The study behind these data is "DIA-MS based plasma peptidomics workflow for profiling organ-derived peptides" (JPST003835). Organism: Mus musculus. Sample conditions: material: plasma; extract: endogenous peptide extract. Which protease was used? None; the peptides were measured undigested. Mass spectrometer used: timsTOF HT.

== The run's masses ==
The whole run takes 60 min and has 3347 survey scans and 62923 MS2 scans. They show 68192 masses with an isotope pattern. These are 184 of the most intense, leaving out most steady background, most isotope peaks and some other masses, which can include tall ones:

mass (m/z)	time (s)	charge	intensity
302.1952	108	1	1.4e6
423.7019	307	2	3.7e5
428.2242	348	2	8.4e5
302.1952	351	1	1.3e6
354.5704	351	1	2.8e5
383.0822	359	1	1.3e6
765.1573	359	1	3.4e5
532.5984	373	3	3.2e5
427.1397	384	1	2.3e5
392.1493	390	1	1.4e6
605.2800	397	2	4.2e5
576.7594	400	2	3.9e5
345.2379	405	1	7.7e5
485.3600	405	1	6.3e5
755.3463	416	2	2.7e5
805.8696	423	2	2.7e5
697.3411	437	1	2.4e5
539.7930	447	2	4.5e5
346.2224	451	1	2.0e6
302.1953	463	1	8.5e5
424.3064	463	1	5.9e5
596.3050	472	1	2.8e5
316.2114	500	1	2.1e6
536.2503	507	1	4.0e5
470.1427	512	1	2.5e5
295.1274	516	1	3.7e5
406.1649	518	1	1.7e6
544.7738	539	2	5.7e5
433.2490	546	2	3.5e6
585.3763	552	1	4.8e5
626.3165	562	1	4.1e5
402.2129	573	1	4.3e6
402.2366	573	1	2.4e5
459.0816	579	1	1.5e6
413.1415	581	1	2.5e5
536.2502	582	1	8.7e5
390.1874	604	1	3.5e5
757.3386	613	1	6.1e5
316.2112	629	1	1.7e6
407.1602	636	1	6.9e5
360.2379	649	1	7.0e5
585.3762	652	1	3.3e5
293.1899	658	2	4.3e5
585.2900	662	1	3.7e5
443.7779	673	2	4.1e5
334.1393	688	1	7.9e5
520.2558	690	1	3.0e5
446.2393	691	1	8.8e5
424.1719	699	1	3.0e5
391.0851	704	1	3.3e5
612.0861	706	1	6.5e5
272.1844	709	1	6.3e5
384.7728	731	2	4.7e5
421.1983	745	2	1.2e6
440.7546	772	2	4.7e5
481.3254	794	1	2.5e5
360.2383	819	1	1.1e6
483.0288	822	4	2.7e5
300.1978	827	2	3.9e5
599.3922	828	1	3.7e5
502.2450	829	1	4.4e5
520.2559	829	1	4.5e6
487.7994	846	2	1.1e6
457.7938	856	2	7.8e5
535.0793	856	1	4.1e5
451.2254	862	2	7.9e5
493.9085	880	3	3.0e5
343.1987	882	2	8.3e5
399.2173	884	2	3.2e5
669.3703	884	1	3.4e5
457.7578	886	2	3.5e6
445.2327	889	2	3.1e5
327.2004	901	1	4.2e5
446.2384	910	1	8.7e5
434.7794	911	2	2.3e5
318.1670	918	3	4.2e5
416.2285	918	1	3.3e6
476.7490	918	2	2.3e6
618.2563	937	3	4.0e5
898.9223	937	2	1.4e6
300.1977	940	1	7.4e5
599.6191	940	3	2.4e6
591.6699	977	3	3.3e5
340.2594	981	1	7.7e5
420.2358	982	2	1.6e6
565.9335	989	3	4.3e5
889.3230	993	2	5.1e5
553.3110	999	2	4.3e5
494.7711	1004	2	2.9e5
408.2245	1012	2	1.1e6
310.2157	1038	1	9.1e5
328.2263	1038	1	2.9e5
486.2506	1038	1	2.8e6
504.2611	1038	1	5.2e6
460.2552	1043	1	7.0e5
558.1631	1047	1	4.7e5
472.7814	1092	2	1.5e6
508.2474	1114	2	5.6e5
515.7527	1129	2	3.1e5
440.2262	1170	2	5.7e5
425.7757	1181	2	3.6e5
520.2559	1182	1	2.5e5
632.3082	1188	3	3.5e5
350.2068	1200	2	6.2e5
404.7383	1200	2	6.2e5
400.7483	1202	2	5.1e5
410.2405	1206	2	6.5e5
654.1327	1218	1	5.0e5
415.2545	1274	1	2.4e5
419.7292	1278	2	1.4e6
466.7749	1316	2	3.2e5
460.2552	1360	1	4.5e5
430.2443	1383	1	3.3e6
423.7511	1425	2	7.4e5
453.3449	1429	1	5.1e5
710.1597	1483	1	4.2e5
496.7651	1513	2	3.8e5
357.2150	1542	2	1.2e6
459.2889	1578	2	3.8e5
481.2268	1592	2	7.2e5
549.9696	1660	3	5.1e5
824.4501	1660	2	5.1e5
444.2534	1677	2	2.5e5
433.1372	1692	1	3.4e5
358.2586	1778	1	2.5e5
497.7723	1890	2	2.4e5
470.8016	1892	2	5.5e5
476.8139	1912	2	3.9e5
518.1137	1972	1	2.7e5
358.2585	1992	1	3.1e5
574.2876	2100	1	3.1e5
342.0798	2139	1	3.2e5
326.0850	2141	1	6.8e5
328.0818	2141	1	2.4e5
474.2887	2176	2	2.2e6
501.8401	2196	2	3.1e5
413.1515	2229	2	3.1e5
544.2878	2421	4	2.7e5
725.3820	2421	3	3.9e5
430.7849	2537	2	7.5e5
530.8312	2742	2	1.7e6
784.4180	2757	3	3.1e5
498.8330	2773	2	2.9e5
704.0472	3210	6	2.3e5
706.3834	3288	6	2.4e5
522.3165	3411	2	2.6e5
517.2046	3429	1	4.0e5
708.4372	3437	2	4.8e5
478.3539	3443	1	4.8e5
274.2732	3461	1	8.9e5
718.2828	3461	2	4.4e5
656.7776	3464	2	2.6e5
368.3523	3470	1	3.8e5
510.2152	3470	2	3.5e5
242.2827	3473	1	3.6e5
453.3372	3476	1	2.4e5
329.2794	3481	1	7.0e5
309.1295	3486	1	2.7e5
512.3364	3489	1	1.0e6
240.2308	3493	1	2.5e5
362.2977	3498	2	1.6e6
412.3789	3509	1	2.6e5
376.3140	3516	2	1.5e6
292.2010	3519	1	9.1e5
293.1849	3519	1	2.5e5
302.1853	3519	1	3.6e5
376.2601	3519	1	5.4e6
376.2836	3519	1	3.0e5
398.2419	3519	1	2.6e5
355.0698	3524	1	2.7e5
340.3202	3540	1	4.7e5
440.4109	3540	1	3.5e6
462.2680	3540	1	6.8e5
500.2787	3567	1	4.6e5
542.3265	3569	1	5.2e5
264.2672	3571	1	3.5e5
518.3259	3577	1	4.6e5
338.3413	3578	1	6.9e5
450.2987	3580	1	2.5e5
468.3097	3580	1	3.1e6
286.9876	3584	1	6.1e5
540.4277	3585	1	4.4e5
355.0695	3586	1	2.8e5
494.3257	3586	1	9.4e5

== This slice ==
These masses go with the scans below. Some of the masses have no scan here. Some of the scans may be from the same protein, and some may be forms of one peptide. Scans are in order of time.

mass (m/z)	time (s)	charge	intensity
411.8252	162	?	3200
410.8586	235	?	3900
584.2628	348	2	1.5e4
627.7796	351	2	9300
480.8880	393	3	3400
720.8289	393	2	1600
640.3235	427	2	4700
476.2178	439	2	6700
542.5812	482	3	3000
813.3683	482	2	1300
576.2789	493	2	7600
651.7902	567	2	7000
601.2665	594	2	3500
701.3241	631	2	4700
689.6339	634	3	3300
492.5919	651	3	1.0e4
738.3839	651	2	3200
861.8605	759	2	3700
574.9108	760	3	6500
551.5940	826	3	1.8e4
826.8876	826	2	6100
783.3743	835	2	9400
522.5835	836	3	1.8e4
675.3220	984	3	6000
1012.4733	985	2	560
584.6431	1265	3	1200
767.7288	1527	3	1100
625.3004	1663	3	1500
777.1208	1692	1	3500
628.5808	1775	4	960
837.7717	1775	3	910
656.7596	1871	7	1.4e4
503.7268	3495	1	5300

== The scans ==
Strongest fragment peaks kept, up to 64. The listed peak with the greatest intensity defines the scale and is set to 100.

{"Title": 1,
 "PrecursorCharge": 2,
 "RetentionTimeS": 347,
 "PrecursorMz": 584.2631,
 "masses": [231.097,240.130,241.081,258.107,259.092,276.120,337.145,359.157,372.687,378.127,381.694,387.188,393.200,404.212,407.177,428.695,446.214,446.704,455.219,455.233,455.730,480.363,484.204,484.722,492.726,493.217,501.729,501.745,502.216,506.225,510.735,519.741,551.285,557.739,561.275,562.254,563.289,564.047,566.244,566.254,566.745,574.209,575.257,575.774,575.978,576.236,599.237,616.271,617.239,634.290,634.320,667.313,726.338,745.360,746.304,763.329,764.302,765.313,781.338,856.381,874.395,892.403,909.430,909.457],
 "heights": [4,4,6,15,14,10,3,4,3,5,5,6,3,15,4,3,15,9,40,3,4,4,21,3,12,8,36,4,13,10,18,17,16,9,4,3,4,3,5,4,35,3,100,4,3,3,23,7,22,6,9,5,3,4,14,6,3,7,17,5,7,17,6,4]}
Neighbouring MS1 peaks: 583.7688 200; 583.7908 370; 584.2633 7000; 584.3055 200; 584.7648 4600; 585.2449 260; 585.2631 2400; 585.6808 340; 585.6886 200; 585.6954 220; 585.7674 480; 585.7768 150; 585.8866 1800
Matched peaks: 276.120 (y2), 404.212 (y3), 551.285 (y4), 781.338 (y6), 909.430 (y7), 455.219 (y7²⁺), 519.741 (y8²⁺), 259.092 (b2), 387.188 (b3), 502.216 (b4), 617.239 (b5), 764.302 (b6), 892.403 (b7), 446.704 (b7²⁺), 510.735 (b8²⁺), 258.107 (y2-H2O), 763.329 (y6-H2O), 446.214 (y7-H2O²⁺), 241.081 (b2-H2O), 484.204 (b4-H2O), 599.237 (b5-H2O), 746.304 (b6-H2O), 874.395 (b7-H2O), 501.729 (b8-H2O²⁺), 231.097 (a2), 575.257 (parent-H2O²⁺), 359.157 (KDD internal), 378.127 (DDF internal), 506.225 (KDDF internal)
Candidates:
1) EEKDDFKQE (confidence 0.99)
Source protein: Osteopontin (Spp1, P10923)

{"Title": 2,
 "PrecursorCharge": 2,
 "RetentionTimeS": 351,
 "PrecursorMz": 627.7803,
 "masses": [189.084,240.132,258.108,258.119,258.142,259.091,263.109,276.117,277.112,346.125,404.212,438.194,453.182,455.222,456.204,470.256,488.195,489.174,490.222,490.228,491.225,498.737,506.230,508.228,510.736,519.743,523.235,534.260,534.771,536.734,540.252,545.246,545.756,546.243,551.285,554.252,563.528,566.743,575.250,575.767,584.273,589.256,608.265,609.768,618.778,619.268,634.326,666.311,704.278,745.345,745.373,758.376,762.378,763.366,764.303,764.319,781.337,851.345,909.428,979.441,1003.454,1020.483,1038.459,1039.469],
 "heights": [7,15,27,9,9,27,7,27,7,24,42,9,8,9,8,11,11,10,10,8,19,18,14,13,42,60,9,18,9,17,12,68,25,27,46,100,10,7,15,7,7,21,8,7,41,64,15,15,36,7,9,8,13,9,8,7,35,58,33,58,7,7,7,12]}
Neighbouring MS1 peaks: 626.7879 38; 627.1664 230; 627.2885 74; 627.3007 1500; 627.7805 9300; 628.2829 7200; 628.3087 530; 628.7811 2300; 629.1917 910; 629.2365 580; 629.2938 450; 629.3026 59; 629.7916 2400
Against scan 1, the neutral mass is about 87.03 Da heavier. The peaks in common include scan 1's y2, y3, y4, y6, y7, y7²⁺ and y8²⁺. Shifted by that mass: scan 1's b2 to 346.125 (b3 here), b4 to 589.256 (b5 here), b5 to 704.278 (b6 here), b6 to 851.345 (b7 here), b7 to 979.441 (b8 here).
Matched peaks: 276.117 (y2), 404.212 (y3), 551.285 (y4), 666.311 (y5), 781.337 (y6), 909.428 (y7), 455.222 (y7²⁺), 519.743 (y8²⁺), 584.273 (y9²⁺), 346.125 (b3), 589.256 (b5), 704.278 (b6), 851.345 (b7), 979.441 (b8), 490.222 (b8²⁺), 554.252 (b9²⁺), 258.108 (y2-H2O), 259.091 (y2-NH3), 534.260 (y4-NH3), 764.303 (y6-NH3), 510.736 (y8-H2O²⁺), 575.250 (y9-H2O²⁺), 456.204 (b4-H2O), 545.246 (b9-H2O²⁺), 189.084 (a2), 618.778 (parent-H2O²⁺), 619.268 (parent-NH3²⁺)
Candidates:
1) SEEKDDFKQE (confidence 0.99)
Source protein: Osteopontin (Spp1, P10923)

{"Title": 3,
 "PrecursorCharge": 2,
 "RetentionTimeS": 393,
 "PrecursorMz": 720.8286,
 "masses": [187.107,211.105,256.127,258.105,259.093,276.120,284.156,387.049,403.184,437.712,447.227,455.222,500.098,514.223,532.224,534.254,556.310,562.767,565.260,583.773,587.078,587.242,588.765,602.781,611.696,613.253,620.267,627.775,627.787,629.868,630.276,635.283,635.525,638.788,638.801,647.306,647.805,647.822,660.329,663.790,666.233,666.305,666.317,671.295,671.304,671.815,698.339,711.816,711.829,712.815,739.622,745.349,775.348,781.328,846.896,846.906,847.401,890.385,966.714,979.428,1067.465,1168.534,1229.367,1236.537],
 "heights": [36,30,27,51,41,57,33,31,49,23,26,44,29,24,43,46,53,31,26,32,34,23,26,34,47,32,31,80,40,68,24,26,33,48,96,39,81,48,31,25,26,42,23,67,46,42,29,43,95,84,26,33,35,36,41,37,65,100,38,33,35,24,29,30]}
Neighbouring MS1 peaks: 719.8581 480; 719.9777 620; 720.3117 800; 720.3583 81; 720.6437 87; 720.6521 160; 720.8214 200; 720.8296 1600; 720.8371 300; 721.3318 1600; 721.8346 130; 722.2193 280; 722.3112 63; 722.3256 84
Against scan 2, this peptide measures about 186.10 Da heavier. Recurring here: scan 2's y2, y5, y6 and y7²⁺. Moved by the same mass, divided by the ion's charge: that scan's b3 to 532.224 (b5 here), b5 to 775.348 (b7 here), b6 to 890.385 (b8 here), b9²⁺ to 647.306 (b11²⁺ here).
Matched peaks: 276.120 (y2), 666.305 (y5), 781.328 (y6), 455.222 (y7²⁺), 627.775 (y10²⁺), 671.295 (y11²⁺), 187.107 (b2), 403.184 (b4), 532.224 (b5), 660.329 (b6), 775.348 (b7), 890.385 (b8), 647.306 (b11²⁺), 258.105 (y2-H2O), 259.093 (y2-NH3), 534.254 (y4-NH3), 1236.537 (y10-H2O), 256.127 (b3-H2O), 514.223 (b5-H2O), 638.788 (b11-NH3²⁺), 711.829 (parent-H2O²⁺)
Candidates:
1) VSSEEKDDFKQE (confidence 0.99)
Source protein: Osteopontin (Spp1, P10923)

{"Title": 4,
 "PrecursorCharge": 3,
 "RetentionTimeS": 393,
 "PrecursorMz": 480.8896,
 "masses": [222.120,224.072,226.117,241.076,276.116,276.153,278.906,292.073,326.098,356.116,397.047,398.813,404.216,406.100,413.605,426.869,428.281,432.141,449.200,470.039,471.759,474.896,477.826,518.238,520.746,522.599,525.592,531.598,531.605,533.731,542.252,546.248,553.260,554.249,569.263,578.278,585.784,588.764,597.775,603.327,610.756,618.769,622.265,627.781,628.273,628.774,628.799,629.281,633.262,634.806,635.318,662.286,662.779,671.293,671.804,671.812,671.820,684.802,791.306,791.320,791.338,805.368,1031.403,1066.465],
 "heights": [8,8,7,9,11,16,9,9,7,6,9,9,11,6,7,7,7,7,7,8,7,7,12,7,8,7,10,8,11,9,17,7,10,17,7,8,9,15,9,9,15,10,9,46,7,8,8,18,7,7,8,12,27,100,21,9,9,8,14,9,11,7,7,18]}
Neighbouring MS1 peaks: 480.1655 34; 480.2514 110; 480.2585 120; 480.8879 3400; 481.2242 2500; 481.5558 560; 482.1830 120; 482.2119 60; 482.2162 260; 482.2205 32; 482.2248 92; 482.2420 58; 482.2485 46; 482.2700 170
The same neutral mass as scan 3, at another charge and at about the same time. Shared peaks include that scan's y2, y10²⁺ and y11²⁺.
Matched peaks: 276.116 (y2), 404.216 (y3), 627.781 (y10²⁺), 671.293 (y11²⁺), 618.769 (y10-H2O²⁺), 662.286 (y11-H2O²⁺), 662.779 (y11-NH3²⁺)
Candidates:
1) VSSEEKDDFKQE (confidence 0.90)
Source protein: Osteopontin (Spp1, P10923)

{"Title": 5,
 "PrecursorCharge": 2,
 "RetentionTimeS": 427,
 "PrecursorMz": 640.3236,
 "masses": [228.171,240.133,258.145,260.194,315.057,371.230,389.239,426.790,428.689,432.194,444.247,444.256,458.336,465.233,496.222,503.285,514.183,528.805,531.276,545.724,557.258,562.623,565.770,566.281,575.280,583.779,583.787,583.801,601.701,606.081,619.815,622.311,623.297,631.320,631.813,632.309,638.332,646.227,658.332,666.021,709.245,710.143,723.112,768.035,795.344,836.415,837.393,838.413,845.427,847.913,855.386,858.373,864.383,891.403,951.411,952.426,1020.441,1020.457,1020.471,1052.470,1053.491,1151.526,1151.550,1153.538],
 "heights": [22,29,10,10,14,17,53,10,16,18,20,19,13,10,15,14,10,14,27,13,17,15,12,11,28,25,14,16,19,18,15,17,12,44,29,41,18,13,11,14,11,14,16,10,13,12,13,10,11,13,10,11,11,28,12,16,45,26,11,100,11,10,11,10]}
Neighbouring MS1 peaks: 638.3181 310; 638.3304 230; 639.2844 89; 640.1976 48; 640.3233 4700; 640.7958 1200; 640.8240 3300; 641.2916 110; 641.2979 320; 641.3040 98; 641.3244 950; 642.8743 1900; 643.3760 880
Matched peaks: 260.194 (y2), 389.239 (y3), 836.415 (y8), 951.411 (y9), 1052.470 (y10), 1151.550 (y11), 228.171 (b2), 444.247 (b4), 531.276 (b5), 891.403 (b9), 1020.441 (b10), 371.230 (y3-H2O), 565.770 (b11-H2O²⁺), 503.285 (a5), 631.320 (parent-H2O²⁺), 631.813 (parent-NH3²⁺), 632.309 (parent-NH3²⁺ M+1)
Candidates:
1) KVTDSGSSEEKL (confidence 0.99)
Source protein: Osteopontin (Spp1, P10923)

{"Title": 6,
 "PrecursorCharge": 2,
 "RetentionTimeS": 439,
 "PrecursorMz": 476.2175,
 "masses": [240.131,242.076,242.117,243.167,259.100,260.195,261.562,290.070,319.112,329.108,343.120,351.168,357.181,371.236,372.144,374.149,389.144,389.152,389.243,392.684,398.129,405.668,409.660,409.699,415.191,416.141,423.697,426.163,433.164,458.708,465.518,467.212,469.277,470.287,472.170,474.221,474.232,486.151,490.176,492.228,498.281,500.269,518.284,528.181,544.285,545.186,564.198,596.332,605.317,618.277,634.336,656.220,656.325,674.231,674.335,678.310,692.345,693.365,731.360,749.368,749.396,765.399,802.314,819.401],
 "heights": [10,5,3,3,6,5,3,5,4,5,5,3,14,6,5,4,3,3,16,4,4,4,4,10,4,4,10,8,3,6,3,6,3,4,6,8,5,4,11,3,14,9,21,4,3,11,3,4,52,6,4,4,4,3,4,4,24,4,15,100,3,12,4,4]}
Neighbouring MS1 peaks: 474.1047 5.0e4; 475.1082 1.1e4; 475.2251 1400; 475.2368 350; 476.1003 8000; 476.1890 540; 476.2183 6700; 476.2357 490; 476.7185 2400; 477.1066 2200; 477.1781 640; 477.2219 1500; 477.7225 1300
Matched peaks: 260.195 (y2), 389.243 (y3), 518.284 (y4), 605.317 (y5), 692.345 (y6), 749.368 (y7), 243.167 (y2-NH3), 371.236 (y3-H2O), 500.269 (y4-H2O), 674.335 (y6-H2O), 731.360 (y7-H2O), 409.699 (y8-H2O²⁺), 242.076 (b3-H2O), 329.108 (b4-H2O), 416.141 (b5-H2O), 545.186 (b6-H2O), 674.231 (b7-H2O), 802.314 (b8-H2O), 467.212 (parent-H2O²⁺), 474.221 (SEEK internal)
Candidates:
1) DSGSSEEKL (confidence 0.99)
Source protein: Osteopontin (Spp1, P10923)

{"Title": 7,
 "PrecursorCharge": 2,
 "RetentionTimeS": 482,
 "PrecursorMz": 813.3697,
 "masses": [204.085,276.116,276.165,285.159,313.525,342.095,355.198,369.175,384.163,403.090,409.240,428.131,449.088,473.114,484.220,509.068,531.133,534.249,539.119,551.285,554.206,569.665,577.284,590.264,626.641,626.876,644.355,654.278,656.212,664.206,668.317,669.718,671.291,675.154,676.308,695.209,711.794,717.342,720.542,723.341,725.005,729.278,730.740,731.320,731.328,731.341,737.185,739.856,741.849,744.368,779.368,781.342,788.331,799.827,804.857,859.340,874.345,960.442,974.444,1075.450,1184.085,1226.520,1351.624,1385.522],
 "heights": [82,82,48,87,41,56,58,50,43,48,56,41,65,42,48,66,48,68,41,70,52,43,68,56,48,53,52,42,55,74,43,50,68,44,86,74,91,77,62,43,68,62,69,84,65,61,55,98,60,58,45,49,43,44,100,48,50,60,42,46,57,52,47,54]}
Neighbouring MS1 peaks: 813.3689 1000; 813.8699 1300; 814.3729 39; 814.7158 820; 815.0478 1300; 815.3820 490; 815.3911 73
Relative to scan 3, the neutral mass is about 185.08 Da heavier. Recurring here: that scan's y2, y6 and y11²⁺. Shifted by that mass: that scan's b7 to 960.442 (b9 here), b8 to 1075.450 (b10 here).
Matched peaks: 276.116 (y2), 551.285 (y4), 781.342 (y6), 671.291 (y11²⁺), 285.159 (b3), 960.442 (b9), 1075.450 (b10), 534.249 (y4-NH3), 731.328 (b13-NH3²⁺), 804.857 (parent-NH3²⁺)
Candidates:
1) NAVSSEEKDDFKQE (confidence 0.90)
Source protein: Osteopontin (Spp1, P10923)

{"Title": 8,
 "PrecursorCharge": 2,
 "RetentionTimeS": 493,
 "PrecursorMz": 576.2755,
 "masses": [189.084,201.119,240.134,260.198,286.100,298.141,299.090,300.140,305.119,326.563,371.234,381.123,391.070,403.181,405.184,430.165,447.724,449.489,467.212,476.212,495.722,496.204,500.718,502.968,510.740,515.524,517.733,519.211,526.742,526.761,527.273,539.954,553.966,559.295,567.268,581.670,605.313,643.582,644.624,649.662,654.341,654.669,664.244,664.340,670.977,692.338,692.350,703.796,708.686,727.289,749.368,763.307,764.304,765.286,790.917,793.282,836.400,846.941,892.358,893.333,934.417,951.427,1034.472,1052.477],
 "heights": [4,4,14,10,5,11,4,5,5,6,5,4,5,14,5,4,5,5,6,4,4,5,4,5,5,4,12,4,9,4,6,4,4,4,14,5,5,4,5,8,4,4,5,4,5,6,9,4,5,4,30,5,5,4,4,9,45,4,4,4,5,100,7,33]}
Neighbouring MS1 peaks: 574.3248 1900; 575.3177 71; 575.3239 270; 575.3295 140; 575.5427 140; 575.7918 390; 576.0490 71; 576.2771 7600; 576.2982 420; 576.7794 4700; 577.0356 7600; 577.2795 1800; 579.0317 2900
Against scan 5, this peptide measures about 128.10 Da lighter. The peaks in common include that scan's y2, y8, y9 and y10. Moved by the same mass: scan 5's b5 to 403.181 (b4 here), b9 to 763.307 (b8 here), b10 to 892.358 (b9 here).
Matched peaks: 260.198 (y2), 605.313 (y5), 692.350 (y6), 749.368 (y7), 836.400 (y8), 951.427 (y9), 476.212 (y9²⁺), 1052.477 (y10), 526.742 (y10²⁺), 201.119 (b2), 403.181 (b4), 763.307 (b8), 892.358 (b9), 371.234 (y3-H2O), 934.417 (y9-NH3), 467.212 (y9-H2O²⁺), 1034.472 (y10-H2O), 517.733 (y10-H2O²⁺), 298.141 (b3-H2O), 567.268 (parent-H2O²⁺)
Candidates:
1) VTDSGSSEEKL (confidence 0.99)
Source protein: Osteopontin (Spp1, P10923)

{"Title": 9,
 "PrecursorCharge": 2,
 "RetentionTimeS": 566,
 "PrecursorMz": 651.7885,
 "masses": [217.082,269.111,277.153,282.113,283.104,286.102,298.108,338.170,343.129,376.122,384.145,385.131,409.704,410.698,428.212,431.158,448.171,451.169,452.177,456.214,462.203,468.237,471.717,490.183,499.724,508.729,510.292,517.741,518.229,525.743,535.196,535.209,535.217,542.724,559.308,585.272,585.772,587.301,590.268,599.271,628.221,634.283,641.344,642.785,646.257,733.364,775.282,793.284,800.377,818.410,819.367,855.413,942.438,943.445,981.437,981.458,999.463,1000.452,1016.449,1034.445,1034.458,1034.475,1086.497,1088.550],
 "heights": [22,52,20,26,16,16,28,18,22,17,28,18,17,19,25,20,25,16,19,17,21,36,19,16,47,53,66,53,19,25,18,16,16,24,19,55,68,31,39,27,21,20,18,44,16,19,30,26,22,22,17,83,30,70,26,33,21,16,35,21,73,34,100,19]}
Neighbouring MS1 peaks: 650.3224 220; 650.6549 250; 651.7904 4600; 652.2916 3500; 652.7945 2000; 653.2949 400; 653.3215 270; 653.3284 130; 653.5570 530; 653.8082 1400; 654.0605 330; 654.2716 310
Matched peaks: 269.111 (y2), 510.292 (y4), 855.413 (y7), 428.212 (y7²⁺), 942.438 (y8), 471.717 (y8²⁺), 999.463 (y9), 1086.497 (y10), 217.082 (b2), 448.171 (b5), 535.196 (b6), 793.284 (b8), 1034.458 (b10), 517.741 (b10²⁺), 599.271 (b11²⁺), 981.458 (y9-H2O), 286.102 (b3-H2O), 343.129 (b4-H2O), 775.282 (b8-H2O), 1016.449 (b10-H2O), 508.729 (b10-H2O²⁺), 590.268 (b11-H2O²⁺), 642.785 (parent-H2O²⁺), 277.153 (LY internal)
Candidates:
1) TDSGSSEEKLYS (confidence 0.99)
Source protein: Osteopontin (Spp1, P10923)

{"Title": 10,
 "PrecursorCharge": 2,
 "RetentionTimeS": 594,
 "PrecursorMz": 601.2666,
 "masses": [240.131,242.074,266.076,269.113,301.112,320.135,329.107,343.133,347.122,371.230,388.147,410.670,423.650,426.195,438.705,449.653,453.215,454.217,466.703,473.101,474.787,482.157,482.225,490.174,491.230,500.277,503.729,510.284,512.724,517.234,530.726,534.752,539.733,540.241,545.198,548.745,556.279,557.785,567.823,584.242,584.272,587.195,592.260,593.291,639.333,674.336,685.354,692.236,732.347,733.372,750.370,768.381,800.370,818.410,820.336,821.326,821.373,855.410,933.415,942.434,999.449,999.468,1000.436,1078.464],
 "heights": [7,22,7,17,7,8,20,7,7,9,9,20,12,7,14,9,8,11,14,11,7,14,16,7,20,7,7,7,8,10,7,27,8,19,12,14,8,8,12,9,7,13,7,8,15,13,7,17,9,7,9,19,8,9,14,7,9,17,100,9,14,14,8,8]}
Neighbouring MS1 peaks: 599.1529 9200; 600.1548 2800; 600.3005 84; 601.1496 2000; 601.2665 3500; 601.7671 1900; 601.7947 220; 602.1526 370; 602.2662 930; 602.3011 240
Against scan 9, this peptide measures about 101.04 Da lighter. The peaks in common include scan 9's y2, y4, y7, y8 and y9. Shifted by that mass, divided by the ion's charge: that scan's b5 to 347.122 (b4 here), b8 to 692.236 (b7 here), b10 to 933.415 (b9 here), b11²⁺ to 548.745 (b10²⁺ here).
Matched peaks: 269.113 (y2), 510.284 (y4), 639.333 (y5), 768.381 (y6), 855.410 (y7), 942.434 (y8), 999.468 (y9), 347.122 (b4), 692.236 (b7), 820.336 (b8), 410.670 (b8²⁺), 933.415 (b9), 548.745 (b10²⁺), 750.370 (y6-H2O), 491.230 (y9-H2O²⁺), 534.752 (y10-H2O²⁺), 242.074 (b3-H2O), 329.107 (b4-H2O), 1078.464 (b10-H2O), 539.733 (b10-H2O²⁺), 540.241 (b10-NH3²⁺), 592.260 (parent-H2O²⁺), 371.230 (EKL internal)
Candidates:
1) DSGSSEEKLYS (confidence 0.99)
Source protein: Osteopontin (Spp1, P10923)

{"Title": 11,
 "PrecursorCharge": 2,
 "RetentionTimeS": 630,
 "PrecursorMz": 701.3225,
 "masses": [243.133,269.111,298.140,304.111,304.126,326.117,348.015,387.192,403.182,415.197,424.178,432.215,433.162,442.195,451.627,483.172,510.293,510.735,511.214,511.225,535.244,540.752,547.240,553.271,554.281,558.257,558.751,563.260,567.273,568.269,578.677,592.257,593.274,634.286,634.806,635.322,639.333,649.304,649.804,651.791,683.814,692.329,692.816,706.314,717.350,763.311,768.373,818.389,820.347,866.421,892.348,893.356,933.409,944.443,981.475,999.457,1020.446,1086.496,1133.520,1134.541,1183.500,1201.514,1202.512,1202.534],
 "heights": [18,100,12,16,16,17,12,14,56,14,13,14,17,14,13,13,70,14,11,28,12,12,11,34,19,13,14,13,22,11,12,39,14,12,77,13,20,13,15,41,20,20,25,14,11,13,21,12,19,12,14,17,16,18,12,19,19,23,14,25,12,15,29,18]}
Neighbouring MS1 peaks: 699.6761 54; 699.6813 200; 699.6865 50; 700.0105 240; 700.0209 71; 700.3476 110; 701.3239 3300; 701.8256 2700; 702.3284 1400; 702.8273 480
Relative to scan 9, this peptide measures about 99.07 Da heavier. Shared peaks include scan 9's y2, y4, y9 and y10. Shifted by that mass, divided by the ion's charge: that scan's b5 to 547.240 (b6 here), b8 to 892.348 (b9 here), b10 to 1133.520 (b11 here), b10²⁺ to 567.273 (b11²⁺ here).
Matched peaks: 269.111 (y2), 510.293 (y4), 639.333 (y5), 768.373 (y6), 999.457 (y9), 1086.496 (y10), 1201.514 (y11), 651.791 (y12²⁺), 403.182 (b4), 547.240 (b6), 763.311 (b8), 892.348 (b9), 1020.446 (b10), 510.735 (b10²⁺), 1133.520 (b11), 567.273 (b11²⁺), 535.244 (y10-NH3²⁺), 1183.500 (y11-H2O), 592.257 (y11-H2O²⁺), 298.140 (b3-H2O), 442.195 (b5-H2O), 558.257 (b11-H2O²⁺), 558.751 (b11-NH3²⁺), 692.329 (parent-H2O²⁺), 692.816 (parent-NH3²⁺)
Candidates:
1) VTDSGSSEEKLYS (confidence 0.99)
Source protein: Osteopontin (Spp1, P10923)

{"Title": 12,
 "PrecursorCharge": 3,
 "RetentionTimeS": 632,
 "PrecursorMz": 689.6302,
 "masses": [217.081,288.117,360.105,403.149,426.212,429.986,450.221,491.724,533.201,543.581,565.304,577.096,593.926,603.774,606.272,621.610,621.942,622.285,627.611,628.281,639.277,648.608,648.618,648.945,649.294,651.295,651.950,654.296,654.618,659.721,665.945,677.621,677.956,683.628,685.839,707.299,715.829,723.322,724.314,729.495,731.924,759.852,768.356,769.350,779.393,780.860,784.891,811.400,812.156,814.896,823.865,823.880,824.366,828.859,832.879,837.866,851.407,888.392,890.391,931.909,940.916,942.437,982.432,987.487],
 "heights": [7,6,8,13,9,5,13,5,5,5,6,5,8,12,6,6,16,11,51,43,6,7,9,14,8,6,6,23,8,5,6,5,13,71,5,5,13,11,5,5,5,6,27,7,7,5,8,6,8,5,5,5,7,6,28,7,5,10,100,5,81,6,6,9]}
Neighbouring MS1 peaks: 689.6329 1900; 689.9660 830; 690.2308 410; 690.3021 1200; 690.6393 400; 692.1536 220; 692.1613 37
Matched peaks: 450.221 (y4), 723.322 (y7), 851.407 (y8), 426.212 (y8²⁺), 982.432 (y9), 491.724 (y9²⁺), 603.774 (y11²⁺), 654.296 (y12²⁺), 768.356 (y14²⁺), 832.879 (y15²⁺), 890.391 (y16²⁺), 593.926 (y16³⁺), 940.916 (y17²⁺), 627.611 (y17³⁺), 651.295 (y18³⁺), 288.117 (b3), 403.149 (b4), 217.081 (y2-H2O), 759.852 (y14-NH3²⁺), 823.865 (y15-H2O²⁺), 824.366 (y15-NH3²⁺), 931.909 (y17-H2O²⁺), 707.299 (b13-H2O²⁺), 683.628 (parent-H2O³⁺), 360.105 (DED internal)
Candidates:
1) DATDEDLTSHMKSGESKES (confidence 0.99)
Source protein: Osteopontin (Spp1, P10923)

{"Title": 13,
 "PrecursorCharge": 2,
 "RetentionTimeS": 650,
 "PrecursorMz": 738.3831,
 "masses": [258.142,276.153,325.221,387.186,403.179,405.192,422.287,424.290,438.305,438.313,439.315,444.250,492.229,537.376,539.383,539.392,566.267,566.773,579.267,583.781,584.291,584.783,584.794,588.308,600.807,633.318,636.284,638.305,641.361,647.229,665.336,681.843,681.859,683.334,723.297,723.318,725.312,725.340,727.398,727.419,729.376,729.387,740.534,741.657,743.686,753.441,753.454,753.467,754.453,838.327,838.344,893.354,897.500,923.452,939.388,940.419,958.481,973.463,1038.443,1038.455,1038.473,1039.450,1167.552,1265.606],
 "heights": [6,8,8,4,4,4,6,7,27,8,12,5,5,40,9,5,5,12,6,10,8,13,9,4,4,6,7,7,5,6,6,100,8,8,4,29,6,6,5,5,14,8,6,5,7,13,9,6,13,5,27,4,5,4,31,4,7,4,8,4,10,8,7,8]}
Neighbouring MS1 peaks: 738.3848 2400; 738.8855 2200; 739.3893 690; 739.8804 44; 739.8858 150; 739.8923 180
Matched peaks: 276.153 (y2), 405.192 (y3), 492.229 (y4), 579.267 (y5), 636.284 (y6), 723.318 (y7), 838.344 (y8), 939.388 (y9), 1038.455 (y10), 583.781 (y11²⁺), 1265.606 (y12), 633.318 (y12²⁺), 681.843 (y13²⁺), 438.305 (b4), 537.376 (b5), 753.454 (b7), 897.500 (b9), 600.807 (b12²⁺), 665.336 (b13²⁺), 258.142 (y2-H2O), 387.186 (y3-H2O), 729.376 (parent-H2O²⁺), 325.221 (PVK internal), 424.290 (PVKV internal)
Candidates:
1) LPVKVTDSGSSEEK (confidence 0.99)
Source protein: Osteopontin (Spp1, P10923)

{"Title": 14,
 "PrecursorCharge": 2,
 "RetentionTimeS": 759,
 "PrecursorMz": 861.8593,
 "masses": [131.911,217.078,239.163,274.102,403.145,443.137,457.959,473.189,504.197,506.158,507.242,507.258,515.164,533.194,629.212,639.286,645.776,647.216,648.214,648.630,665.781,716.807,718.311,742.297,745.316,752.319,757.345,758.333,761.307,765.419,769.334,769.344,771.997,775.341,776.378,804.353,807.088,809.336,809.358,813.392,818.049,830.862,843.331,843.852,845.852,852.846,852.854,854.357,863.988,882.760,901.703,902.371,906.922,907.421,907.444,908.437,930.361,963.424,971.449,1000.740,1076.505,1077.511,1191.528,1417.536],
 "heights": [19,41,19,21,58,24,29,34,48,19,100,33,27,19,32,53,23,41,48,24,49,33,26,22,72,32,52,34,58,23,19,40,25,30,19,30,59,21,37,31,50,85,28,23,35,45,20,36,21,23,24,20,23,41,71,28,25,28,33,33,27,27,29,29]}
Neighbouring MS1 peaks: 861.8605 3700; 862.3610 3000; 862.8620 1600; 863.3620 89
Compared with scan 12, this peptide measures about 344.16 Da lighter. Recurring here: scan 12's b4. Moved by the same mass, divided by the ion's charge: that scan's y8 to 507.242 (y5 here), y16²⁺ to 718.311 (y13²⁺ here).
Matched peaks: 507.242 (y5), 775.341 (y7), 963.424 (y9), 1076.505 (y10), 1191.528 (y11), 718.311 (y13²⁺), 804.353 (y15²⁺), 403.145 (b4), 647.216 (b6), 809.336 (b15²⁺), 217.078 (y2-H2O), 274.102 (y3-H2O), 629.212 (b6-H2O), 742.297 (b7-H2O), 843.331 (b8-H2O), 930.361 (b9-H2O), 852.854 (parent-H2O²⁺), 473.189 (DEDL internal), 1077.511 (y10 M+1)
Candidates:
1) DATDEDLTSHMKSGES (confidence 0.99)
Source protein: Osteopontin (Spp1, P10923)

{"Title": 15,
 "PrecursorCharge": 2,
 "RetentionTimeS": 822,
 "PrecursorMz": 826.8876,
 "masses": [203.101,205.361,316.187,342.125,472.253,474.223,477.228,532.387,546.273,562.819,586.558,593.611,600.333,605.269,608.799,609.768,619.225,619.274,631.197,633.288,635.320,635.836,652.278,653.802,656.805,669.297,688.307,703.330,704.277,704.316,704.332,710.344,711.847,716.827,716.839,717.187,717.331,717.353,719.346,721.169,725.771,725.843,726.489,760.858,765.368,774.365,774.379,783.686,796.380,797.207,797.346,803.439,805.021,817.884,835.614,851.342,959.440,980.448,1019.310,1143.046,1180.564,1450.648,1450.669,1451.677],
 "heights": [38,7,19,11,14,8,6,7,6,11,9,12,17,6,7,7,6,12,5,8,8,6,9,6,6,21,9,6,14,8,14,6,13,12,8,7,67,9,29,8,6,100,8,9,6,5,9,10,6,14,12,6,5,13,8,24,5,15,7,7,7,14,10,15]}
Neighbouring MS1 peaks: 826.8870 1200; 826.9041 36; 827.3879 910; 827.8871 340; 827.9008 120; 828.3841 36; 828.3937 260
Matched peaks: 203.101 (y2), 316.187 (y3), 546.273 (y5), 474.223 (b4), 704.277 (b6), 851.342 (b7), 669.297 (b11²⁺), 1450.669 (b12), 725.843 (b12²⁺), 774.365 (b13²⁺), 710.344 (y12-NH3²⁺), 609.768 (b10-H2O²⁺), 716.839 (b12-H2O²⁺), 717.331 (b12-NH3²⁺), 765.368 (b13-H2O²⁺), 817.884 (parent-H2O²⁺), 1451.677 (b12 M+1)
Candidates:
1) SEEKDDFKQETLPS (confidence 0.99)
Source protein: Osteopontin (Spp1, P10923)

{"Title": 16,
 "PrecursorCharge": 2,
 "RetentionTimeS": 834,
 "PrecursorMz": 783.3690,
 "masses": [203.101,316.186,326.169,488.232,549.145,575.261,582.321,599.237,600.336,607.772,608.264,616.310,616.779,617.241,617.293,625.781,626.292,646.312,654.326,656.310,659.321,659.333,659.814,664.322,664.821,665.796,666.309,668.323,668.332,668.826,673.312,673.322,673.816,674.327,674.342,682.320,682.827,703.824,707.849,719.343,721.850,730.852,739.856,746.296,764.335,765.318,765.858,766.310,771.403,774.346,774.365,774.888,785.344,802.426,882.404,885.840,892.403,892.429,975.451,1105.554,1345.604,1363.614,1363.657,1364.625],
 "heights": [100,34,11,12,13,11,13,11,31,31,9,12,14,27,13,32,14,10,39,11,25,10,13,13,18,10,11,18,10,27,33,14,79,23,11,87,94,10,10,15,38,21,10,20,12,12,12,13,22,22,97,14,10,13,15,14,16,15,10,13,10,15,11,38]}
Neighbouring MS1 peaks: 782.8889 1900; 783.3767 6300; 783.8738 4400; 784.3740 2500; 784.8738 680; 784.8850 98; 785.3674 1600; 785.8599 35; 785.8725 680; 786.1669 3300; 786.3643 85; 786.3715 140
Compared with scan 15, the neutral mass is about 87.04 Da lighter. Recurring here: that scan's y2 and y3. Moved by the same mass, divided by the ion's charge: scan 15's b6 to 617.241 (b5 here), b11²⁺ to 625.781 (b10²⁺ here), b12 to 1363.657 (b11 here), b12²⁺ to 682.320 (b11²⁺ here), b13²⁺ to 730.852 (b12²⁺ here).
Matched peaks: 203.101 (y2), 316.186 (y3), 674.342 (y6), 802.426 (y7), 654.326 (y11²⁺), 617.241 (b5), 892.403 (b7), 575.261 (b9²⁺), 625.781 (b10²⁺), 1363.657 (b11), 682.320 (b11²⁺), 730.852 (b12²⁺), 599.237 (b5-H2O), 746.296 (b6-H2O), 616.779 (b10-H2O²⁺), 1345.604 (b11-H2O), 673.322 (b11-H2O²⁺), 673.816 (b11-NH3²⁺), 721.850 (b12-H2O²⁺), 774.365 (parent-H2O²⁺), 682.827 (b11²⁺ M+1)
Candidates:
1) EEKDDFKQETLPS (confidence 0.99)
Source protein: Osteopontin (Spp1, P10923)

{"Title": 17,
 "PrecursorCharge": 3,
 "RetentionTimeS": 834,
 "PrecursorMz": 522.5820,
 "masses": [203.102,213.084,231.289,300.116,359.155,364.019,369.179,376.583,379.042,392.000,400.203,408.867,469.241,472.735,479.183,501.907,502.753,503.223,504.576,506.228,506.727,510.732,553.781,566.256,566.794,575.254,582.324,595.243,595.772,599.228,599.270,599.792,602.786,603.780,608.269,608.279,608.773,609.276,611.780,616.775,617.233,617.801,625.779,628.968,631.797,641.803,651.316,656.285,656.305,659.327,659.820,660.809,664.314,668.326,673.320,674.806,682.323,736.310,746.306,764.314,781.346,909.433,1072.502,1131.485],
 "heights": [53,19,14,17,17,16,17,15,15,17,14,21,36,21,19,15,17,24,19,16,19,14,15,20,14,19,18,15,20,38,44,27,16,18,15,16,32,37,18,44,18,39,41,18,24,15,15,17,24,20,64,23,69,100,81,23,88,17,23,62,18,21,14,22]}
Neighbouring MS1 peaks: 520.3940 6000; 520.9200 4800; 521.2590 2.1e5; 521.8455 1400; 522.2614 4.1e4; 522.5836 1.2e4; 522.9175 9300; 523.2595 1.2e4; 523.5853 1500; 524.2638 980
Same neutral mass as scan 16, at another charge and at about the same time. The peaks in common include that scan's b5, b9²⁺, b10²⁺, b11²⁺ and y2.
Matched peaks: 203.102 (y2), 617.233 (b5), 764.314 (b6), 510.732 (b8²⁺), 575.254 (b9²⁺), 625.779 (b10²⁺), 682.323 (b11²⁺), 369.179 (b3-H2O), 599.228 (b5-H2O), 300.116 (b5-H2O²⁺), 746.306 (b6-H2O), 1131.485 (b9-H2O), 566.256 (b9-H2O²⁺), 616.775 (b10-H2O²⁺), 673.320 (b11-H2O²⁺), 736.310 (a6), 359.155 (KDD internal)
Candidates:
1) EEKDDFKQETLPS (confidence 0.99)
Source protein: Osteopontin (Spp1, P10923)

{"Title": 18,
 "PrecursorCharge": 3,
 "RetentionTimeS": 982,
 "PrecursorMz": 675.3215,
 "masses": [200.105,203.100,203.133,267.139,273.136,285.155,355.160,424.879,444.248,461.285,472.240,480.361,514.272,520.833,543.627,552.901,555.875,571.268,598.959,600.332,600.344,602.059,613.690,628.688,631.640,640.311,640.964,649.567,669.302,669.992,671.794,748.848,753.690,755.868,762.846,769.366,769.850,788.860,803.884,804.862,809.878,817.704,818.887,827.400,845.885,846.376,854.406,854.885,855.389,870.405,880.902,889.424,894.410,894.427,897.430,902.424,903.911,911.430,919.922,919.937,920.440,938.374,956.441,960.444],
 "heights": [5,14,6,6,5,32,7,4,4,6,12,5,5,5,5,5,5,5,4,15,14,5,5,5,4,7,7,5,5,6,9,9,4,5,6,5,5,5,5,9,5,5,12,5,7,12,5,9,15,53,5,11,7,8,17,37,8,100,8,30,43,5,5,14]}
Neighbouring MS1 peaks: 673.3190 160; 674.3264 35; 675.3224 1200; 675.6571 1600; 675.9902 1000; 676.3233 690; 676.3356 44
Relative to scan 15, the neutral mass is about 371.18 Da heavier. The peaks in common include scan 15's y2. Moved by the same mass, divided by the ion's charge: scan 15's b11²⁺ to 854.885 (b15²⁺ here), b12²⁺ to 911.430 (b16²⁺ here).
Matched peaks: 203.100 (y2), 870.405 (y15²⁺), 919.937 (y16²⁺), 285.155 (b3), 960.444 (b9), 854.885 (b15²⁺), 911.430 (b16²⁺), 355.160 (b4-NH3), 827.400 (b8-H2O), 845.885 (b15-H2O²⁺), 846.376 (b15-NH3²⁺), 902.424 (b16-H2O²⁺), 472.240 (QETL internal), 855.389 (b15²⁺ M+1), 920.440 (y16²⁺ M+1)
Candidates:
1) NAVSSEEKDDFKQETLPS (confidence 0.90)
Source protein: Osteopontin (Spp1, P10923)

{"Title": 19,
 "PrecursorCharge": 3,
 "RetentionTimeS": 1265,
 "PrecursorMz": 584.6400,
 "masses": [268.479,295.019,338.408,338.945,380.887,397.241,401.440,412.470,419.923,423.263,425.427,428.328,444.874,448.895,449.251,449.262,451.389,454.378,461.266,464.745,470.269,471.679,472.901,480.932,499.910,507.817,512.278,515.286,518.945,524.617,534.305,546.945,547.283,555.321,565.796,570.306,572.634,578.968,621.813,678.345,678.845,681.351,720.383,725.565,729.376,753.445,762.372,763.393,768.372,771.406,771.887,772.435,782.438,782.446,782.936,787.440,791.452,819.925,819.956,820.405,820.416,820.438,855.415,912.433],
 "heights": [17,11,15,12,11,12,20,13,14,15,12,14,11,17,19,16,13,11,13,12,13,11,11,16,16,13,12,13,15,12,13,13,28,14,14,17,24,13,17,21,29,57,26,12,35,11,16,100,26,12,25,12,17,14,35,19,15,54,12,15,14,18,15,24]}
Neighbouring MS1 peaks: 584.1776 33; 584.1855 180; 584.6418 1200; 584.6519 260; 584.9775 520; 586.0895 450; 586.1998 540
Compared with scan 13, this peptide measures about 276.15 Da heavier. Shared peaks include scan 13's b7. Moved by the same mass, divided by the ion's charge: that scan's y3 to 681.351 (y5 here), y4 to 768.372 (y6 here), y5 to 855.415 (y7 here), y6 to 912.433 (y8 here), y13²⁺ to 819.925 (y15²⁺ here).
Matched peaks: 423.263 (y3), 681.351 (y5), 768.372 (y6), 855.415 (y7), 912.433 (y8), 819.925 (y15²⁺), 546.945 (y15³⁺), 753.445 (b7), 449.251 (b9²⁺), 729.376 (b14²⁺), 762.372 (y14-H2O²⁺), 720.383 (b14-H2O²⁺), 578.968 (parent-NH3³⁺)
Candidates:
1) LPVKVTDSGSSEEKLY (confidence 0.99)
Source protein: Osteopontin (Spp1, P10923)

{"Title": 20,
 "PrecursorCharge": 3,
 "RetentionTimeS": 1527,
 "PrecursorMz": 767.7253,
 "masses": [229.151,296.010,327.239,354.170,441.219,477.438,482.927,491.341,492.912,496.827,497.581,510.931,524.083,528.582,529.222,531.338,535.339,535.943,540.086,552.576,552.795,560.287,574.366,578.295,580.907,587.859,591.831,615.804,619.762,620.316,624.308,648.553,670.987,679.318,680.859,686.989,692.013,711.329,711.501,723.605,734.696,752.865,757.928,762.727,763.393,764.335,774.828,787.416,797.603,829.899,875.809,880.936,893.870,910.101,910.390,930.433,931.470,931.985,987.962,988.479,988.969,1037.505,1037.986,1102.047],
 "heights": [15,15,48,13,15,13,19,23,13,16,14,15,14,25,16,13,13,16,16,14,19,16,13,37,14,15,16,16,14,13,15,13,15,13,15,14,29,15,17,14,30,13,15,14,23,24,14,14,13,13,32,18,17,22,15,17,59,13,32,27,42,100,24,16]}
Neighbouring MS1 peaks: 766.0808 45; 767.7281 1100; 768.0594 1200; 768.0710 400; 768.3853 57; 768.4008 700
Matched peaks: 229.151 (y2), 578.295 (y5), 591.831 (y10²⁺), 987.962 (y18²⁺), 1037.505 (y19²⁺), 327.239 (b3), 624.308 (b12²⁺), 680.859 (b13²⁺), 560.287 (y5-H2O), 615.804 (b12-NH3²⁺)
Candidates:
1) VKVTDSGSSEEKLYSLHPDPI (confidence 0.90)
Source protein: Osteopontin (Spp1, P10923)

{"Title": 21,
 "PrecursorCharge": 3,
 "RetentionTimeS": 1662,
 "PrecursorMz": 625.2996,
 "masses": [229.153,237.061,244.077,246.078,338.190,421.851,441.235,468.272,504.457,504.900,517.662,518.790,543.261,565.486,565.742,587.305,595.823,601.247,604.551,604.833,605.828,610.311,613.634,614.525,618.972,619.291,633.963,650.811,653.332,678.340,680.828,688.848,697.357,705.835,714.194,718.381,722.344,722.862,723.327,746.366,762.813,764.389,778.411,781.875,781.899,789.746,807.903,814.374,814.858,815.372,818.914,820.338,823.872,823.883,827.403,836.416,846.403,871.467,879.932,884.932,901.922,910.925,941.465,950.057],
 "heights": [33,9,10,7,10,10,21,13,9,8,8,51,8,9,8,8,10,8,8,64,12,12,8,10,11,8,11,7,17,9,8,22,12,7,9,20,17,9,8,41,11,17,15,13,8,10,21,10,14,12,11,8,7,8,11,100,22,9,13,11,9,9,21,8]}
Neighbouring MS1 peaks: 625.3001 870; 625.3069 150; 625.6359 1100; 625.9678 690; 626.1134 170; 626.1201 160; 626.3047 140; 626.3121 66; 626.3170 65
Matched peaks: 229.153 (y2), 441.235 (y4), 778.411 (y7), 941.465 (y8), 764.389 (y13²⁺), 807.903 (y14²⁺), 836.416 (y15²⁺), 879.932 (y16²⁺), 820.338 (b8), 827.403 (y15-H2O²⁺), 814.374 (b15-H2O²⁺), 814.858 (b15-NH3²⁺), 619.291 (parent-H2O³⁺)
Candidates:
1) DSGSSEEKLYSLHPDPI (confidence 0.99)
Source protein: Osteopontin (Spp1, P10923)

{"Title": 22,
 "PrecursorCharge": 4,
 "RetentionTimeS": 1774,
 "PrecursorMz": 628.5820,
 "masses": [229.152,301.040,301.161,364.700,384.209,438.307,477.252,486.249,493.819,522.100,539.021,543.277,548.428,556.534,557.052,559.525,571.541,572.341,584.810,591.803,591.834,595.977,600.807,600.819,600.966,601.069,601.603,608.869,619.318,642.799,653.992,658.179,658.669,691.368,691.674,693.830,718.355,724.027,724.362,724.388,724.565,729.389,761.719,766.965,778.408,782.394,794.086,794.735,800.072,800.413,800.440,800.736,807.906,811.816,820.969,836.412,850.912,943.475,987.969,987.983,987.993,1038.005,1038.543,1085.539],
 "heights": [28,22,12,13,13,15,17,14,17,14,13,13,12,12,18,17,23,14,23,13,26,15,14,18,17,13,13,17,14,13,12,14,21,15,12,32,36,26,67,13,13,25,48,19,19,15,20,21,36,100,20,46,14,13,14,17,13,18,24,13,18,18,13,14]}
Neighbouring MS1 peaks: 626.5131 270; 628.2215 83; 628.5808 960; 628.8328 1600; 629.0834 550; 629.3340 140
Against scan 20, the neutral mass is about 210.14 Da heavier. The peaks in common include scan 20's y2, y10²⁺ and y18²⁺. Moved by the same mass, divided by the ion's charge: scan 20's b12²⁺ to 729.389 (b14²⁺ here).
Matched peaks: 229.152 (y2), 691.368 (y6), 778.408 (y7), 591.834 (y10²⁺), 807.906 (y14²⁺), 836.412 (y15²⁺), 987.969 (y18²⁺), 800.072 (y22³⁺), 438.307 (b4), 600.807 (b12²⁺), 729.389 (b14²⁺), 761.719 (b21³⁺), 794.086 (b22³⁺), 591.803 (b12-H2O²⁺), 800.413 (y22³⁺ M+1)
Candidates:
1) LPVKVTDSGSSEEKLYSLHPDPI (confidence 0.99)
Source protein: Osteopontin (Spp1, P10923)

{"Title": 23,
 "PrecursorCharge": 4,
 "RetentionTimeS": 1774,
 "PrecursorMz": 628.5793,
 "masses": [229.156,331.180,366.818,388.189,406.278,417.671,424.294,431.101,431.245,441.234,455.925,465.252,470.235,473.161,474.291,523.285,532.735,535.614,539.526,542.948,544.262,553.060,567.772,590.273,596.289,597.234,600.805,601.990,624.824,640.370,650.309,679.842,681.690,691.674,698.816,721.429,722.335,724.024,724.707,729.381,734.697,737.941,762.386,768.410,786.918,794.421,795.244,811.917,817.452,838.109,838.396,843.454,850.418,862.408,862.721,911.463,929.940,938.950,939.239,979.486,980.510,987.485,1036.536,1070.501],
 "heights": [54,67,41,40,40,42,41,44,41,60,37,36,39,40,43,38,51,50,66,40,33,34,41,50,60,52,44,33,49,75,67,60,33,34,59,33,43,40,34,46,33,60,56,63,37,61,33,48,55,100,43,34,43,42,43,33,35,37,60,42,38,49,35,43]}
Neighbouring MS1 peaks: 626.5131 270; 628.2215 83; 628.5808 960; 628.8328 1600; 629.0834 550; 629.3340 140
Same precursor as scan 22 and at about the same time. Recurring here: scan 22's b12²⁺, b14²⁺ and y2.
Matched peaks: 229.156 (y2), 441.234 (y4), 734.697 (y20³⁺), 600.805 (b12²⁺), 729.381 (b14²⁺), 1036.536 (y9-H2O)
Candidates:
1) LPVKVTDSGSSEEKLYSLHPDPI (confidence 0.60)
2) anything else (confidence 0.40)
Source protein: Osteopontin (Spp1, P10923), if the peptide is right

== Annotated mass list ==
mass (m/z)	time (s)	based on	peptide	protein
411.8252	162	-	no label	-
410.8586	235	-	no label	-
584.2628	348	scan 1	EEKDDFKQE	Spp1
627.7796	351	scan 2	SEEKDDFKQE	Spp1
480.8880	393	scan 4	VSSEEKDDFKQE	Spp1
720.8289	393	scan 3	VSSEEKDDFKQE	Spp1
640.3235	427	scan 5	KVTDSGSSEEKL	Spp1
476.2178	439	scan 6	DSGSSEEKL	Spp1
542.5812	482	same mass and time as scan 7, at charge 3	NAVSSEEKDDFKQE	Spp1
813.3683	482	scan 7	NAVSSEEKDDFKQE	Spp1
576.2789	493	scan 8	VTDSGSSEEKL	Spp1
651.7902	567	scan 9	TDSGSSEEKLYS	Spp1
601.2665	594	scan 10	DSGSSEEKLYS	Spp1
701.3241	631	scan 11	VTDSGSSEEKLYS	Spp1
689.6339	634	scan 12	DATDEDLTSHMKSGESKES	Spp1
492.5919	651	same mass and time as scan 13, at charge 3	LPVKVTDSGSSEEK	Spp1
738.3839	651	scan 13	LPVKVTDSGSSEEK	Spp1
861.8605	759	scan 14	DATDEDLTSHMKSGES	Spp1
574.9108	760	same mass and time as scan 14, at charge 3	DATDEDLTSHMKSGES	Spp1
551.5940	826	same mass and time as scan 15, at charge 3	SEEKDDFKQETLPS	Spp1
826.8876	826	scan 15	SEEKDDFKQETLPS	Spp1
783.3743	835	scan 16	EEKDDFKQETLPS	Spp1
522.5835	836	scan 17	EEKDDFKQETLPS	Spp1
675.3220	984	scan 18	NAVSSEEKDDFKQETLPS	Spp1
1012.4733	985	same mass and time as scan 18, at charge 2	NAVSSEEKDDFKQETLPS	Spp1
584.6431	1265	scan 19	LPVKVTDSGSSEEKLY	Spp1
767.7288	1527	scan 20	VKVTDSGSSEEKLYSLHPDPI	Spp1
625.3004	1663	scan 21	DSGSSEEKLYSLHPDPI	Spp1
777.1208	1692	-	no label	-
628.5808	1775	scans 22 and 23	LPVKVTDSGSSEEKLYSLHPDPI	Spp1
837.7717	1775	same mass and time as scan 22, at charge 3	LPVKVTDSGSSEEKLYSLHPDPI	Spp1
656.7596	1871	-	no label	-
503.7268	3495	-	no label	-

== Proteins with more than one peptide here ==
- Scans 1, 2, 3, 4, 5, 6, 7, 8, 9, 10, 11, 12, 13, 14, 15, 16, 17, 18, 19, 20, 21 and 22: 20 peptides of Osteopontin (Spp1, P10923). These scans cover residues 17-39, 58-75 and 168-186 of its 294 residues. Scan 23 may belong here too.